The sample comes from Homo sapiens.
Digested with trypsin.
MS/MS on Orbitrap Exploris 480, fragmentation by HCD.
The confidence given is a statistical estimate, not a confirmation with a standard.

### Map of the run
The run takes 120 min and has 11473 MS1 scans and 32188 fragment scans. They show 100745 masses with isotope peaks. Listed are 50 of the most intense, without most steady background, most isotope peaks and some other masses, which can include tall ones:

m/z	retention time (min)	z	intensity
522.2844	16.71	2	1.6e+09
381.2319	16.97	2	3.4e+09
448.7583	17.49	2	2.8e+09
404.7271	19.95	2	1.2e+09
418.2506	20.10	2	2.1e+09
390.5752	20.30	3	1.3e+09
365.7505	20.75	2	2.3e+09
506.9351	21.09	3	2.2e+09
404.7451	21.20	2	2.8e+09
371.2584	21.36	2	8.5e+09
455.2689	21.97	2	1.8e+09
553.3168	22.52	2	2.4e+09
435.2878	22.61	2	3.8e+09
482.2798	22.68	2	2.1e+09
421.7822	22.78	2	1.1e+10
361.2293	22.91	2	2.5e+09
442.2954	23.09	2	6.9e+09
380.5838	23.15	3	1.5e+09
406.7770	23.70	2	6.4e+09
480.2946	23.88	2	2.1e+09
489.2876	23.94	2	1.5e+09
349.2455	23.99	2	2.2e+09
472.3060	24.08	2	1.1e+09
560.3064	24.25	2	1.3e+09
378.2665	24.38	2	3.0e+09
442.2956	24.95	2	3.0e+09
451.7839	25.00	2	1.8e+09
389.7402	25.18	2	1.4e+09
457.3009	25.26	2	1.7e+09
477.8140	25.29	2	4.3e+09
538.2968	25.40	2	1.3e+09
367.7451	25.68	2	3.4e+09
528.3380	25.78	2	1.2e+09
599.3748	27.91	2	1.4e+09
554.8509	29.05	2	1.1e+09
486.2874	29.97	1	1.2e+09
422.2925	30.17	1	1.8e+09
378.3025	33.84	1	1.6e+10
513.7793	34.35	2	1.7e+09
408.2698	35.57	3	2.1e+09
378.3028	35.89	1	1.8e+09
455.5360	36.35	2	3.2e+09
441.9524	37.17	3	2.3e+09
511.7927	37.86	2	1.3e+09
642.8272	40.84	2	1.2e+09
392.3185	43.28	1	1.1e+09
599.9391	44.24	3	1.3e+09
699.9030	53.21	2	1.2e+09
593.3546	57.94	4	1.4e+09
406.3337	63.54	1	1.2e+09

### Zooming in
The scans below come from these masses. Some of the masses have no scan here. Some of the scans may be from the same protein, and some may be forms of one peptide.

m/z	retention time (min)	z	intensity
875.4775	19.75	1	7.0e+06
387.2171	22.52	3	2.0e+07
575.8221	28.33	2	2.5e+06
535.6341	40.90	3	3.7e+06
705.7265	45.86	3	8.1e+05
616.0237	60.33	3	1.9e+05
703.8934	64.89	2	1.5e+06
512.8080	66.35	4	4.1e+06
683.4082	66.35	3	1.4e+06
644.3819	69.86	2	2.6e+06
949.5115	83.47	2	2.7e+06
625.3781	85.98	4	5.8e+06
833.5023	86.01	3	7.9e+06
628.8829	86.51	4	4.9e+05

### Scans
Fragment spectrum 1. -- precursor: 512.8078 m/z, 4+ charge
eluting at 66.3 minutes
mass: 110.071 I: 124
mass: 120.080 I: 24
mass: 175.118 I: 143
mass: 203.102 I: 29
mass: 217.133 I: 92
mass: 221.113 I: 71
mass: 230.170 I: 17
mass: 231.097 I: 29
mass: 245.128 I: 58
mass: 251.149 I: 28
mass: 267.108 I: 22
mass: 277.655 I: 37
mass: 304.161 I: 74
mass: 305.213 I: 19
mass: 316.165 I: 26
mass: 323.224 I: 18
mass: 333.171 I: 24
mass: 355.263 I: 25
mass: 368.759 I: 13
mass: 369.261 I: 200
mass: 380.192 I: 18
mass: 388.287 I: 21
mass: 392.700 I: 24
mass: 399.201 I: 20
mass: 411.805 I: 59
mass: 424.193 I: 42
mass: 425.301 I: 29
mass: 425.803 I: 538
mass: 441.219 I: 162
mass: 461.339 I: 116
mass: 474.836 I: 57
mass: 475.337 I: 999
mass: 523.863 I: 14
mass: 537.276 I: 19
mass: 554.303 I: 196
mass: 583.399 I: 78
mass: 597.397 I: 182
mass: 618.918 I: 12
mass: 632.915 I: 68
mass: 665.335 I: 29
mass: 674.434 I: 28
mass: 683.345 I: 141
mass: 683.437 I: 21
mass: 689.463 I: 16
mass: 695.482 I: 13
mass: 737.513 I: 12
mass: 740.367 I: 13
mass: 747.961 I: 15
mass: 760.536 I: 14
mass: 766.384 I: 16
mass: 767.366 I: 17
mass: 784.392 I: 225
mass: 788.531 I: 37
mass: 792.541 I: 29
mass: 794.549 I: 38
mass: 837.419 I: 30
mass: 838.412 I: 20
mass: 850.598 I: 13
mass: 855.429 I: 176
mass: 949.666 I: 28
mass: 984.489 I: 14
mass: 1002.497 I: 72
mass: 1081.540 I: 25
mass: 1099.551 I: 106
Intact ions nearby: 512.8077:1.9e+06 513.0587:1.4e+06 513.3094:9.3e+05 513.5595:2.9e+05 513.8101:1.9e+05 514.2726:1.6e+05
Suggested sequence: [+304.2071]-K[+304.2071]LVPFATELHER (99%)
From: Apolipoprotein A-IV (APOA4, P06727)
Marked peaks: y(1) +R at 175.12, y(2) +E at 304.16, y(3) +H at 441.22, y(3) 2+ at 221.11, y(4) +L at 554.30, y(4) 2+ at 277.66, y(5) +E at 683.35, y(6) +T at 784.39, y(6) 2+ at 392.70, y(7) +A at 855.43, y(8) +F at 1002.50, y(9) +P at 1099.55, b(1) +[+304.2071]-K[+304.2071] at 737.51, b(1) 2+ at 369.26, b(2) +L at 850.60, b(2) 2+ at 425.80, b(3) +V at 949.67, b(3) 2+ at 475.34, b(4) 2+ +P at 523.86, b(5) 2+ +F at 597.40, b(6) 2+ +A at 632.92, b(7) 2+ +T at 683.44, b(8) 2+ +E at 747.96, y(3)-NH3 at 424.19, y(4)-NH3 at 537.28, y(5)-H2O at 665.34, y(5)-H2O 2+ at 333.17, y(6)-H2O at 766.38, y(6)-NH3 at 767.37, y(7)-H2O at 837.42, y(8)-H2O at 984.49, y(9)-H2O at 1081.54, b(7)-H2O 2+ at 674.43, internal TE-CO at 203.10, internal PF-CO at 217.13, internal TE at 231.10, internal PF at 245.13, internal LH at 251.15, internal HE at 267.11, internal PFA at 316.17, internal ELH at 380.19, imm. H at 110.07, imm. F at 120.08, whole tag at 305.21

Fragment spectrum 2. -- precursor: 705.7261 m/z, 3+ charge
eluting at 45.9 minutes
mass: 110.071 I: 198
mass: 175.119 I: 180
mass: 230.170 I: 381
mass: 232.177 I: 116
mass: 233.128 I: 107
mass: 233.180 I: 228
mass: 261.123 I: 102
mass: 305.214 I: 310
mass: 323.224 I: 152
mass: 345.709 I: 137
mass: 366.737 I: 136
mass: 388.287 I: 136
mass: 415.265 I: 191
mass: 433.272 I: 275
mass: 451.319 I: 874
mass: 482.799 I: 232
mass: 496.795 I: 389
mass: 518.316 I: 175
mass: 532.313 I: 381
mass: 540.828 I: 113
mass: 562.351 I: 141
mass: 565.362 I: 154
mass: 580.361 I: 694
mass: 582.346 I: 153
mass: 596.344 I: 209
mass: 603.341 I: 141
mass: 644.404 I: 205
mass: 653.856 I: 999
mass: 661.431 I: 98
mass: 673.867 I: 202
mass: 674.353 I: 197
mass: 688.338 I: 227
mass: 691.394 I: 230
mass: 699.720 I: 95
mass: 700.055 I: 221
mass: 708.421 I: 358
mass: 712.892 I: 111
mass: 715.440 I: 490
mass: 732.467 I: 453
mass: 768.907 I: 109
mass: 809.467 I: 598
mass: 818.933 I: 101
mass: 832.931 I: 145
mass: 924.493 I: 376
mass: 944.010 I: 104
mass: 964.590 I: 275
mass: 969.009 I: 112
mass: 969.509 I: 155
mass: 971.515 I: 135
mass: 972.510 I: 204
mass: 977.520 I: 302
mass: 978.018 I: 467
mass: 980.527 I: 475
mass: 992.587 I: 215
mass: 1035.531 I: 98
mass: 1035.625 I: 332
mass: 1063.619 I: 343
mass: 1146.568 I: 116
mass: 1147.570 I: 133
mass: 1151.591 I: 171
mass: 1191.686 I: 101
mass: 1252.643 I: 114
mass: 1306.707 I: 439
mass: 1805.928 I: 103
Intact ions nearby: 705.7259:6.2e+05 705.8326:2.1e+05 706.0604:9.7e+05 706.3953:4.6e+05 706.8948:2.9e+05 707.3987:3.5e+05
Suggested sequence: [+304.2071]-RSLAPYAQDTQEK[+304.2071] (99%)
From: Apolipoprotein A-IV (APOA4, P06727)
Marked peaks: y(1) +K[+304.2071] at 451.32, y(2) +E at 580.36, y(3) +Q at 708.42, y(4) +T at 809.47, y(5) +D at 924.49, b(3) +[+304.2071]-RSL at 661.43, b(4) +A at 732.47, b(4) 2+ at 366.74, b(5) 2+ +P at 415.27, b(6) +Y at 992.59, b(6) 2+ at 496.80, b(7) +A at 1063.62, b(7) 2+ at 532.31, b(8) +Q at 1191.69, b(8) 2+ at 596.34, b(9) +D at 1306.71, b(9) 2+ at 653.86, b(12) 2+ +TQE at 832.93, y(2)-H2O at 562.35, y(3)-NH3 at 691.39, y(3)-H2O 2+ at 345.71, y(6)-NH3 at 1035.53, y(12)-H2O 2+ at 818.93, b(3)-NH3 at 644.40, b(4)-NH3 at 715.44, a(6) at 964.59, a(7) at 1035.63, p-H2O 3+ at 699.72, p-NH3 3+ at 700.06, internal PY-CO at 233.13, internal PY at 261.12, whole tag at 305.21

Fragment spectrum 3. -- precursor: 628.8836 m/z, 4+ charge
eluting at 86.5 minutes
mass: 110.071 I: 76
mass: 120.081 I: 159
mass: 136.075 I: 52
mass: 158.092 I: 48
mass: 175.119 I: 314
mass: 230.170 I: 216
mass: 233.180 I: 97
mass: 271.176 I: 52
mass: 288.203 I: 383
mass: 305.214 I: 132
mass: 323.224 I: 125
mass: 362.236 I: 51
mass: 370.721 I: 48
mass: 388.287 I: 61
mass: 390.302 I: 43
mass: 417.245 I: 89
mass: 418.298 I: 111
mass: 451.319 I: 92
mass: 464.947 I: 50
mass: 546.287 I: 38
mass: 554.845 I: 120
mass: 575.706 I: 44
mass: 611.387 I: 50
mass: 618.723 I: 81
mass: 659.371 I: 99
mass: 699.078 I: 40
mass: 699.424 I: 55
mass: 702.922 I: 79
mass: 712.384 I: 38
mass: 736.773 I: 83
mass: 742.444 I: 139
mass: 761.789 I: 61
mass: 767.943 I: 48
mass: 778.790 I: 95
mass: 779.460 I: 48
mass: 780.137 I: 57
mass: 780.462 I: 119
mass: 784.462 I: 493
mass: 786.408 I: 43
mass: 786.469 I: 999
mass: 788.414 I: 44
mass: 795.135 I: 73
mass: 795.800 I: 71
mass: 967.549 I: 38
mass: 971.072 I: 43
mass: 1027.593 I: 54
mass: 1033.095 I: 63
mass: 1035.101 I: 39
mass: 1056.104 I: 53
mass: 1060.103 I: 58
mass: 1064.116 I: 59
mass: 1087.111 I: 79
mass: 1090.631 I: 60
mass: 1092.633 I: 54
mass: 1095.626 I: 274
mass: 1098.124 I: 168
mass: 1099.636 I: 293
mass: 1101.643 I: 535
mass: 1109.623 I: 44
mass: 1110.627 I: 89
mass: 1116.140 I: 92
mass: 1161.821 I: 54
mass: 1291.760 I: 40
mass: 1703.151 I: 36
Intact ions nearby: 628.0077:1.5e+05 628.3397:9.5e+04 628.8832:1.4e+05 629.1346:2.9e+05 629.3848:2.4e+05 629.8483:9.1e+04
Suggested sequence: none found

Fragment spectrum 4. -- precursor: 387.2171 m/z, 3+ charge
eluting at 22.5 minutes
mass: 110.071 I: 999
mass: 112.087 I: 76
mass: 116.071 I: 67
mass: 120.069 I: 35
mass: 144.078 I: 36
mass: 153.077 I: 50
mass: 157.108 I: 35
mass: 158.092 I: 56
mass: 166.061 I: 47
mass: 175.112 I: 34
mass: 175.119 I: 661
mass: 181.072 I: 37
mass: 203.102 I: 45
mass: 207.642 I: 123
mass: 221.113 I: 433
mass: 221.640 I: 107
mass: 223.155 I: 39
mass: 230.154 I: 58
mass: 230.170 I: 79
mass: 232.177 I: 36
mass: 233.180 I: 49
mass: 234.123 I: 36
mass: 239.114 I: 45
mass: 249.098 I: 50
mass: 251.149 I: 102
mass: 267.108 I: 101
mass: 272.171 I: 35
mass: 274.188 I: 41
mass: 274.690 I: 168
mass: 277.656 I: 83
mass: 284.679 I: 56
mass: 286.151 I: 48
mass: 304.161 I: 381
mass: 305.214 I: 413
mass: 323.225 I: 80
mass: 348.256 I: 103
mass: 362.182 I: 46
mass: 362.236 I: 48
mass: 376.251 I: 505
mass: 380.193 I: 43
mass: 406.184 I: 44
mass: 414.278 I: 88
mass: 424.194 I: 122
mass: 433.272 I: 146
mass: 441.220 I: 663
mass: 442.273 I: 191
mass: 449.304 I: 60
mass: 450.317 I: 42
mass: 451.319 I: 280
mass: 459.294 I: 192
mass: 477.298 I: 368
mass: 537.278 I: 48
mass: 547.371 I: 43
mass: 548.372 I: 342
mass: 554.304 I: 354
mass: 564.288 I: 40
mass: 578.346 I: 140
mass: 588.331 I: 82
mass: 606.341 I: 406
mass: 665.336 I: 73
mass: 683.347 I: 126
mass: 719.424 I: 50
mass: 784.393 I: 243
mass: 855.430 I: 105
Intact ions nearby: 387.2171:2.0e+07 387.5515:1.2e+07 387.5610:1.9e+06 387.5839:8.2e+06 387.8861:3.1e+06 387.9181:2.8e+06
Against scan 1, the neutral mass is about 888.57 Da lighter. Recurring here: scan 1's y(1), y(2), y(3), y(3) 2+, y(4), y(4) 2+, y(5) and y(6).
Suggested sequence: [+304.2071]-ATELHER (99%)
From: Apolipoprotein A-IV (APOA4, P06727)
Marked peaks: y(1) +R at 175.12, y(2) +E at 304.16, y(3) +H at 441.22, y(3) 2+ at 221.11, y(4) +L at 554.30, y(4) 2+ at 277.66, y(5) +E at 683.35, y(6) +T at 784.39, b(1) +[+304.2071]-A at 376.25, b(2) +T at 477.30, b(3) +E at 606.34, b(4) +L at 719.42, y(1)-H2O at 157.11, y(1)-NH3 at 158.09, y(2)-H2O at 286.15, y(3)-NH3 at 424.19, y(4)-NH3 at 537.28, y(5)-H2O at 665.34, b(3)-H2O at 588.33, a(1) at 348.26, a(2) at 449.30, a(3) at 578.35, internal LH-CO at 223.16, internal HE-CO at 239.11, internal HE-H2O at 249.10, internal LH at 251.15, internal HE at 267.11, internal ELH-H2O at 362.18, internal ELH at 380.19, imm. H at 110.07, imm. R-NH3 at 112.09, whole tag at 305.21

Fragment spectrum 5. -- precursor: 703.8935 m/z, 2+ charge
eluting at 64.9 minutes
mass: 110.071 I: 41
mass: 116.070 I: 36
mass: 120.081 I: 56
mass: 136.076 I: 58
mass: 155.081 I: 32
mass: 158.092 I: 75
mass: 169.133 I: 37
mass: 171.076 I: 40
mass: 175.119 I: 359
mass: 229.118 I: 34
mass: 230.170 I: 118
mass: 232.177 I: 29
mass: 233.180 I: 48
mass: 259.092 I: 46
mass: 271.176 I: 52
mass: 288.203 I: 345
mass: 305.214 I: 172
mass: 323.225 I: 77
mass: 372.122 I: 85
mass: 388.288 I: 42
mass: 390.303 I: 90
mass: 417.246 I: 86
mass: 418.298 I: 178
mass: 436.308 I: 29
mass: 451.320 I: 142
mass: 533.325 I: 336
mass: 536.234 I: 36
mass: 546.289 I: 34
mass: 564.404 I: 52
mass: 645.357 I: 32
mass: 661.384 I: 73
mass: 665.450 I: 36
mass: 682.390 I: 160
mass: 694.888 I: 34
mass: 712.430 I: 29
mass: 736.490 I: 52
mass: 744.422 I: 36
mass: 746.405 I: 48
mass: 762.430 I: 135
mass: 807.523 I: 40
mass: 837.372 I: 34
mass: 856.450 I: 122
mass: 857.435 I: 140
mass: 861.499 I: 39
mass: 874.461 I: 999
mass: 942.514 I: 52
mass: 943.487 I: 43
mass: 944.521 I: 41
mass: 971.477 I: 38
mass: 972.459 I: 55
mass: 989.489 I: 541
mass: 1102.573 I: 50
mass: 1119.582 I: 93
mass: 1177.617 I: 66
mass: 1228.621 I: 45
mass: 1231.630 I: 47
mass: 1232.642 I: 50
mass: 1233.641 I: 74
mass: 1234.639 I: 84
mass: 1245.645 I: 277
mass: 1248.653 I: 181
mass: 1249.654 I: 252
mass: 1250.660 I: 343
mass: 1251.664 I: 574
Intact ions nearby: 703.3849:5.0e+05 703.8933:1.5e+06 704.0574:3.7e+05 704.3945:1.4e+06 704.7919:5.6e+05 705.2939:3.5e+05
Suggested sequence: [+304.2071]-IDQTVEELR (99%)
From: Apolipoprotein A-IV (APOA4, P06727)
Marked peaks: y(1) +R at 175.12, y(2) +L at 288.20, y(3) +E at 417.25, y(4) +E at 546.29, y(5) +V at 645.36, y(6) +T at 746.41, y(7) +Q at 874.46, y(8) +D at 989.49, b(1) +[+304.2071]-I at 418.30, b(2) +D at 533.33, b(3) +Q at 661.38, b(4) +T at 762.43, b(5) +V at 861.50, b(7) +EE at 1119.58, y(1)-NH3 at 158.09, y(2)-NH3 at 271.18, y(7)-H2O at 856.45, y(7)-NH3 at 857.44, y(8)-H2O at 971.48, y(8)-NH3 at 972.46, b(4)-H2O at 744.42, a(1) at 390.30, p-H2O 2+ at 694.89, internal VE at 229.12, internal EE at 259.09, whole tag at 305.21

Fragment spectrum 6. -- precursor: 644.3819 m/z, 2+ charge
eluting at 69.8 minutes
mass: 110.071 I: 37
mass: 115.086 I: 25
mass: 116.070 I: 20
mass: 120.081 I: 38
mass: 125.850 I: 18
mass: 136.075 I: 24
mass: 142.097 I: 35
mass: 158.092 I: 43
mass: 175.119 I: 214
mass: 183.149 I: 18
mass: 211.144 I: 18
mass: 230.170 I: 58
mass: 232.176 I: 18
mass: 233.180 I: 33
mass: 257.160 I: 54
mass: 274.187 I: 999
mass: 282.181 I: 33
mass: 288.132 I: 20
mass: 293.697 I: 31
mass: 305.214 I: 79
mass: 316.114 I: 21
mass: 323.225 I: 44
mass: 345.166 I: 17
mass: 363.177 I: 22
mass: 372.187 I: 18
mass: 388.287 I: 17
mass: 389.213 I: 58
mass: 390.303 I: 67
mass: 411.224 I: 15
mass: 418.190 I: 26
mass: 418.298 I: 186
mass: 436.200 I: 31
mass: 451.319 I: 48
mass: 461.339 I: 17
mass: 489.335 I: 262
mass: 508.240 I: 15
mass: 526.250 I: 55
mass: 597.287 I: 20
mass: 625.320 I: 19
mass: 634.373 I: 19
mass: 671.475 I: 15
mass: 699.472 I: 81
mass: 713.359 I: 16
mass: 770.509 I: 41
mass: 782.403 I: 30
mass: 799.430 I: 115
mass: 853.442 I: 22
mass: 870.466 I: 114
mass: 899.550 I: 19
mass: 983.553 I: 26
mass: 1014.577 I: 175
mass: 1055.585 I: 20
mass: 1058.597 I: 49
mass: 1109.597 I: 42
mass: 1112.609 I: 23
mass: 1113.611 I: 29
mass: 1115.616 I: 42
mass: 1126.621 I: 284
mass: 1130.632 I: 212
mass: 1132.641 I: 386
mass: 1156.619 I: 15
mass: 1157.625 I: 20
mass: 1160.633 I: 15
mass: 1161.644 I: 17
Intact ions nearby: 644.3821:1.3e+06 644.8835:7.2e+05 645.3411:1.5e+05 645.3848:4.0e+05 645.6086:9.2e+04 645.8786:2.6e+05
Suggested sequence: [+304.2071]-LAPLAEDVR (99%)
From: Apolipoprotein A-IV (APOA4, P06727)
Marked peaks: y(1) +R at 175.12, y(2) +V at 274.19, y(3) +D at 389.21, y(7) at 799.43, y(8) +A at 870.47, b(1) +[+304.2071]-L at 418.30, b(2) +A at 489.34, b(4) +PL at 699.47, b(5) +A at 770.51, b(6) +E at 899.55, b(7) +D at 1014.58, y(1)-NH3 at 158.09, y(2)-NH3 at 257.16, y(3)-NH3 at 372.19, y(7)-NH3 at 782.40, y(8)-NH3 at 853.44, a(1) at 390.30, a(2) at 461.34, a(4) at 671.48, internal PL-CO at 183.15, internal PL at 211.14, internal APL at 282.18, internal AED at 316.11, internal PLAE at 411.22, internal PLAED at 526.25, internal PLAEDV at 625.32, whole tag at 305.21

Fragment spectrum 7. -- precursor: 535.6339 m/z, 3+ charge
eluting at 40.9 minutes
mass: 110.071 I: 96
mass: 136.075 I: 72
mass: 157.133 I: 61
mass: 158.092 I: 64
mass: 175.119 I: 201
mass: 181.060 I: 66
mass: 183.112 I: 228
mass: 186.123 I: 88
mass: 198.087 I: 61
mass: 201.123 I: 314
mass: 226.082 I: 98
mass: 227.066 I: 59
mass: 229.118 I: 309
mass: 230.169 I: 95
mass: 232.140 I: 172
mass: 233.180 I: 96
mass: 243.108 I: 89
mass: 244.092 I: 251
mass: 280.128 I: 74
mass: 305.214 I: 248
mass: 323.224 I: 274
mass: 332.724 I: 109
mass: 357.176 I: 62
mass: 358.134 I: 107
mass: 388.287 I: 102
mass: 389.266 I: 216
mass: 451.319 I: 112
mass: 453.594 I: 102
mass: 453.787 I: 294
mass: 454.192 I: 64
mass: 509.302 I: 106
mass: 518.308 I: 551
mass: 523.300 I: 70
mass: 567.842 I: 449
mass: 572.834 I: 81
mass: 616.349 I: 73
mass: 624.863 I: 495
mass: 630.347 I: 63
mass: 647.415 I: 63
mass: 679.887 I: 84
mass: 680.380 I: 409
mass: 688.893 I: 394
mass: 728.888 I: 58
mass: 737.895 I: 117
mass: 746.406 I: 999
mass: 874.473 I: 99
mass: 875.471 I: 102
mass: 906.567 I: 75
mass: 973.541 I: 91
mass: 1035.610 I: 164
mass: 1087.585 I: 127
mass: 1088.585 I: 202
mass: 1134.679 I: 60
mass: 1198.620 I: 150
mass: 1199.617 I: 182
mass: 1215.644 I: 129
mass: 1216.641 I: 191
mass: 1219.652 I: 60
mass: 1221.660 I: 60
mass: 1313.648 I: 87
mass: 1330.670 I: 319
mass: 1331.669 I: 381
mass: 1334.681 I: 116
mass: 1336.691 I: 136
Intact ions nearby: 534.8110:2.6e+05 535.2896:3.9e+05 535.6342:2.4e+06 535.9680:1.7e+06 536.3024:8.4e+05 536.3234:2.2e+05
Suggested sequence: IDQNVEELK[+304.2071]GR (99%)
From: Apolipoprotein A-IV (APOA4, P06727)
Marked peaks: y(1) +R at 175.12, y(2) +G at 232.14, y(3) 2+ +K[+304.2071] at 332.72, y(4) 2+ +L at 389.27, y(5) +E at 906.57, y(5) 2+ at 453.79, y(6) +E at 1035.61, y(6) 2+ at 518.31, y(7) +V at 1134.68, y(7) 2+ at 567.84, y(8) 2+ +N at 624.86, y(9) 2+ +Q at 688.89, y(10) 2+ +D at 746.41, b(2) +ID at 229.12, b(3) +Q at 357.18, y(1)-NH3 at 158.09, y(3)-NH3 at 647.42, y(6)-H2O 2+ at 509.30, y(8)-NH3 2+ at 616.35, y(9)-H2O 2+ at 679.89, y(9)-NH3 2+ at 680.38, y(10)-NH3 2+ at 737.90, b(4)-NH3 at 454.19, a(2) at 201.12, internal QN at 243.11, internal DQ at 244.09, internal DQN at 358.13, whole tag at 305.21

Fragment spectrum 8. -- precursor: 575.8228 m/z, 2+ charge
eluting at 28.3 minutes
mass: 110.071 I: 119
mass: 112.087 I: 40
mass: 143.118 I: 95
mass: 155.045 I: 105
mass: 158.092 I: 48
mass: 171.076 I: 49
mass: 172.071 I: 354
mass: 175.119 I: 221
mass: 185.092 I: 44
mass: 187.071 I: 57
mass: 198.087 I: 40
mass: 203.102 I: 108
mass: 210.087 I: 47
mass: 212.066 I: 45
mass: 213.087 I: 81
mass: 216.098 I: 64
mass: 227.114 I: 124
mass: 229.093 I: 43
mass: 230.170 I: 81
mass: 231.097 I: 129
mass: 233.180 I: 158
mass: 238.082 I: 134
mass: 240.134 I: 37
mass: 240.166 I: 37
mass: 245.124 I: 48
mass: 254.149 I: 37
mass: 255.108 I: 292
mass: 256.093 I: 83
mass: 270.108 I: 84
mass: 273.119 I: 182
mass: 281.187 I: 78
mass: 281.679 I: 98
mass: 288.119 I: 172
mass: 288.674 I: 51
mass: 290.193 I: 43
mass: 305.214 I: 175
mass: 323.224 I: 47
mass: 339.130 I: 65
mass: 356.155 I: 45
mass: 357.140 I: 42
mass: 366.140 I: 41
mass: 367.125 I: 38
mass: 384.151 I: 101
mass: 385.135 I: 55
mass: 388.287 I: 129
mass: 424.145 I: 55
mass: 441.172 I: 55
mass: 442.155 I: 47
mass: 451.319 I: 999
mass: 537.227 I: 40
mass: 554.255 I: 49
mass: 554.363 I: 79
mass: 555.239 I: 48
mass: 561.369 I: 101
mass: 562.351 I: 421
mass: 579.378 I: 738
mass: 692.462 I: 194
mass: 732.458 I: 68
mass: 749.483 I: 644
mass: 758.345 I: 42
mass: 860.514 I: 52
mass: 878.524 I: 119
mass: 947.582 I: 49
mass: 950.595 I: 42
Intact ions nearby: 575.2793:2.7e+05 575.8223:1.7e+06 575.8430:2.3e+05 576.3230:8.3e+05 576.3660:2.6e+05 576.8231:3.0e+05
Suggested sequence: GNTEGLQK[+304.2071] (99%)
From: Apolipoprotein A-IV (APOA4, P06727)
Marked peaks: y(1) +K[+304.2071] at 451.32, y(2) +Q at 579.38, y(3) +L at 692.46, y(4) +G at 749.48, y(5) +E at 878.52, b(2) +GN at 172.07, b(3) +T at 273.12, y(2)-H2O at 561.37, y(2)-NH3 at 562.35, y(4)-NH3 at 732.46, y(5)-H2O at 860.51, b(2)-NH3 at 155.05, b(3)-H2O at 255.11, b(3)-NH3 at 256.09, b(4)-H2O at 384.15, b(4)-NH3 at 385.14, b(5)-H2O at 441.17, b(5)-NH3 at 442.16, b(6)-H2O at 554.26, b(6)-NH3 at 555.24, a(3) at 245.12, internal EG at 187.07, internal NT-H2O at 198.09, internal TE-CO at 203.10, internal TE-H2O at 213.09, internal NT at 216.10, internal TE at 231.10, internal TEG-H2O at 270.11, internal TEG at 288.12, whole tag at 305.21

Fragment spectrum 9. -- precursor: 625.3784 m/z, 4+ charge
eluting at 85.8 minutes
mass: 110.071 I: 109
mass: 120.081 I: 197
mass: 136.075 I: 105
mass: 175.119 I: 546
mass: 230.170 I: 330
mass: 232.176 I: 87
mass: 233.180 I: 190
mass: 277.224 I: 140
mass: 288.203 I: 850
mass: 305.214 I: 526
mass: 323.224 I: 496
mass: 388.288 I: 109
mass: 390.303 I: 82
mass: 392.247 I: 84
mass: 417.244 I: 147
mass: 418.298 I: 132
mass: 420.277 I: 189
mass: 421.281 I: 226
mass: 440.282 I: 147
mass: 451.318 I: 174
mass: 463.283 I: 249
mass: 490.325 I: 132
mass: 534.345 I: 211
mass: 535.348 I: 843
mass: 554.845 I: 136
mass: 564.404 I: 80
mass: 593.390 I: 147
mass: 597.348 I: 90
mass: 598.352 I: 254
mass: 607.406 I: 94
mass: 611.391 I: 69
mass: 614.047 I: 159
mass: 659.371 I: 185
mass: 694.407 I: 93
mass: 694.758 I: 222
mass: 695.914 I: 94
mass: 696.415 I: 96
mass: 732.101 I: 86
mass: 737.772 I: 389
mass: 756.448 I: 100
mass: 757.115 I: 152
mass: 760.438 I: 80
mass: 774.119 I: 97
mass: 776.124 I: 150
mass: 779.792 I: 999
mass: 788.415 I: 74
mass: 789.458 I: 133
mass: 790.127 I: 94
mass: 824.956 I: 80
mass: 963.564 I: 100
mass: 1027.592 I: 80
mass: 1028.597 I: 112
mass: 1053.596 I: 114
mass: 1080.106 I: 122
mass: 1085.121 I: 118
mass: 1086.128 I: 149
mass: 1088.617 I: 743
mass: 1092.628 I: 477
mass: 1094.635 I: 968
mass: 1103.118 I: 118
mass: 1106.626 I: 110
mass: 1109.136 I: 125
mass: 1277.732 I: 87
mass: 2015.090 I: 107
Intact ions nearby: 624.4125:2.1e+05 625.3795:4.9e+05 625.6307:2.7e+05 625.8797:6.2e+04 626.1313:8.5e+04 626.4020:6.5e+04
Suggested sequence: [+304.2071]-LK[+304.2071]EEIGK[+304.2071]ELEELR (99%)
From: Apolipoprotein A-IV (APOA4, P06727)
Marked peaks: y(1) +R at 175.12, y(2) +L at 288.20, y(3) +E at 417.24, y(5) +LE at 659.37, y(6) +E at 788.42, y(8) +GK[+304.2071] at 1277.73, y(9) 2+ +I at 695.91, y(10) 2+ +E at 760.44, y(11) 2+ +E at 824.96, y(12) 3+ +K[+304.2071] at 694.41, b(1) +[+304.2071]-L at 418.30, b(3) 2+ +K[+304.2071]E at 490.33, b(4) 2+ +E at 554.85, b(5) 2+ +I at 611.39, b(8) 3+ +GK[+304.2071]E at 614.05, b(10) 3+ +LE at 694.76, b(11) 3+ +E at 737.77, a(1) at 390.30, whole tag at 305.21, y(9) 2+ isotope at 696.42

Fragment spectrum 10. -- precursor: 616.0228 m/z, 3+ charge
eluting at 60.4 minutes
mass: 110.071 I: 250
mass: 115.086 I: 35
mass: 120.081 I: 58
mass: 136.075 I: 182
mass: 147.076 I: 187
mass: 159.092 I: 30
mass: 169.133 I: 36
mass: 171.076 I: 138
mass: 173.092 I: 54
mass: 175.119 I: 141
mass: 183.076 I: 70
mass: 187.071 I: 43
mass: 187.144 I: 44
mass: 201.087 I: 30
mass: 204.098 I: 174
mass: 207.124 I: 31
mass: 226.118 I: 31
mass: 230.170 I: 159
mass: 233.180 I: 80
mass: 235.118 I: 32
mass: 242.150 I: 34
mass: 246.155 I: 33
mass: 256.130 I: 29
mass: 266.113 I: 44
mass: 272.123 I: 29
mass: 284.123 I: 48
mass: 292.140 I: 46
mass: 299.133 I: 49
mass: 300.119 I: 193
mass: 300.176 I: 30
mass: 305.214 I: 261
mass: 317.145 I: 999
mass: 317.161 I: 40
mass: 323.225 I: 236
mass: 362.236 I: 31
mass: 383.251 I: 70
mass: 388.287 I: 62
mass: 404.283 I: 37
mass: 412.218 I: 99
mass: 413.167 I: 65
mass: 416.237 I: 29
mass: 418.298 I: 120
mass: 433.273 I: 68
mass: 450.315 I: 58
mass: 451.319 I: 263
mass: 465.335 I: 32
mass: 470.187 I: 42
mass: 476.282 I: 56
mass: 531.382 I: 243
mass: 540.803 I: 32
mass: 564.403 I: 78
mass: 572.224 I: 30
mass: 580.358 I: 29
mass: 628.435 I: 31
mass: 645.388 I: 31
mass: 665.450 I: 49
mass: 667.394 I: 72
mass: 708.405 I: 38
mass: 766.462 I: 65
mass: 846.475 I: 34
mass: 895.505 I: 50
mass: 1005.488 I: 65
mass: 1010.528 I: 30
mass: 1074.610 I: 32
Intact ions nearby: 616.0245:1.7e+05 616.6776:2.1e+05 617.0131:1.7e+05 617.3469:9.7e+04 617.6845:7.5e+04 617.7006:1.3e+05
Suggested sequence: [+304.2071]-LLPHAN[+0.9840]EVSQ[+0.9840]K[+304.2071] (99%)
From: Apolipoprotein A-IV (APOA4, P06727)
Marked peaks: y(1) +K[+304.2071] at 451.32, y(2) +Q[+0.9840] at 580.36, y(3) +S at 667.39, y(4) +V at 766.46, y(5) +E at 895.51, y(6) +N[+0.9840] at 1010.53, b(1) +[+304.2071]-L at 418.30, b(2) +L at 531.38, b(3) +P at 628.44, b(4) 2+ +H at 383.25, b(6) 2+ +AN[+0.9840] at 476.28, b(7) 2+ +E at 540.80, imm. H at 110.07, whole tag at 305.21

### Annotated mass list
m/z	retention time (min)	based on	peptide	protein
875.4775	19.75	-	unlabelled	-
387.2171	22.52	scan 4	[+304.2071]-ATELHER	APOA4
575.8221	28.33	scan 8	GNTEGLQK[+304.2071]	APOA4
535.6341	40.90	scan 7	IDQNVEELK[+304.2071]GR	APOA4
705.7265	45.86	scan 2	[+304.2071]-RSLAPYAQDTQEK[+304.2071]	APOA4
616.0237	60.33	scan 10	[+304.2071]-LLPHAN[+0.9840]EVSQ[+0.9840]K[+304.2071]	APOA4
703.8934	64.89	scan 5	[+304.2071]-IDQTVEELR	APOA4
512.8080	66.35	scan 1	[+304.2071]-K[+304.2071]LVPFATELHER	APOA4
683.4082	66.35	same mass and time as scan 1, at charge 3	[+304.2071]-K[+304.2071]LVPFATELHER	APOA4
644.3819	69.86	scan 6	[+304.2071]-LAPLAEDVR	APOA4
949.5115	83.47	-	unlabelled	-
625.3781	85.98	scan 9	[+304.2071]-LK[+304.2071]EEIGK[+304.2071]ELEELR	APOA4
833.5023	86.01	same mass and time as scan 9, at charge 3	[+304.2071]-LK[+304.2071]EEIGK[+304.2071]ELEELR	APOA4
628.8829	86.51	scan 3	unlabelled	-

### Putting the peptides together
- Scans 1, 2, 4, 5, 6, 7, 8, 9 and 10: 9 peptides of Apolipoprotein A-IV (APOA4, P06727). These scans cover residues 79-90, 98-110, 113-123, 190-200, 212-233, 267-275 and 280-287 of its 396 residues.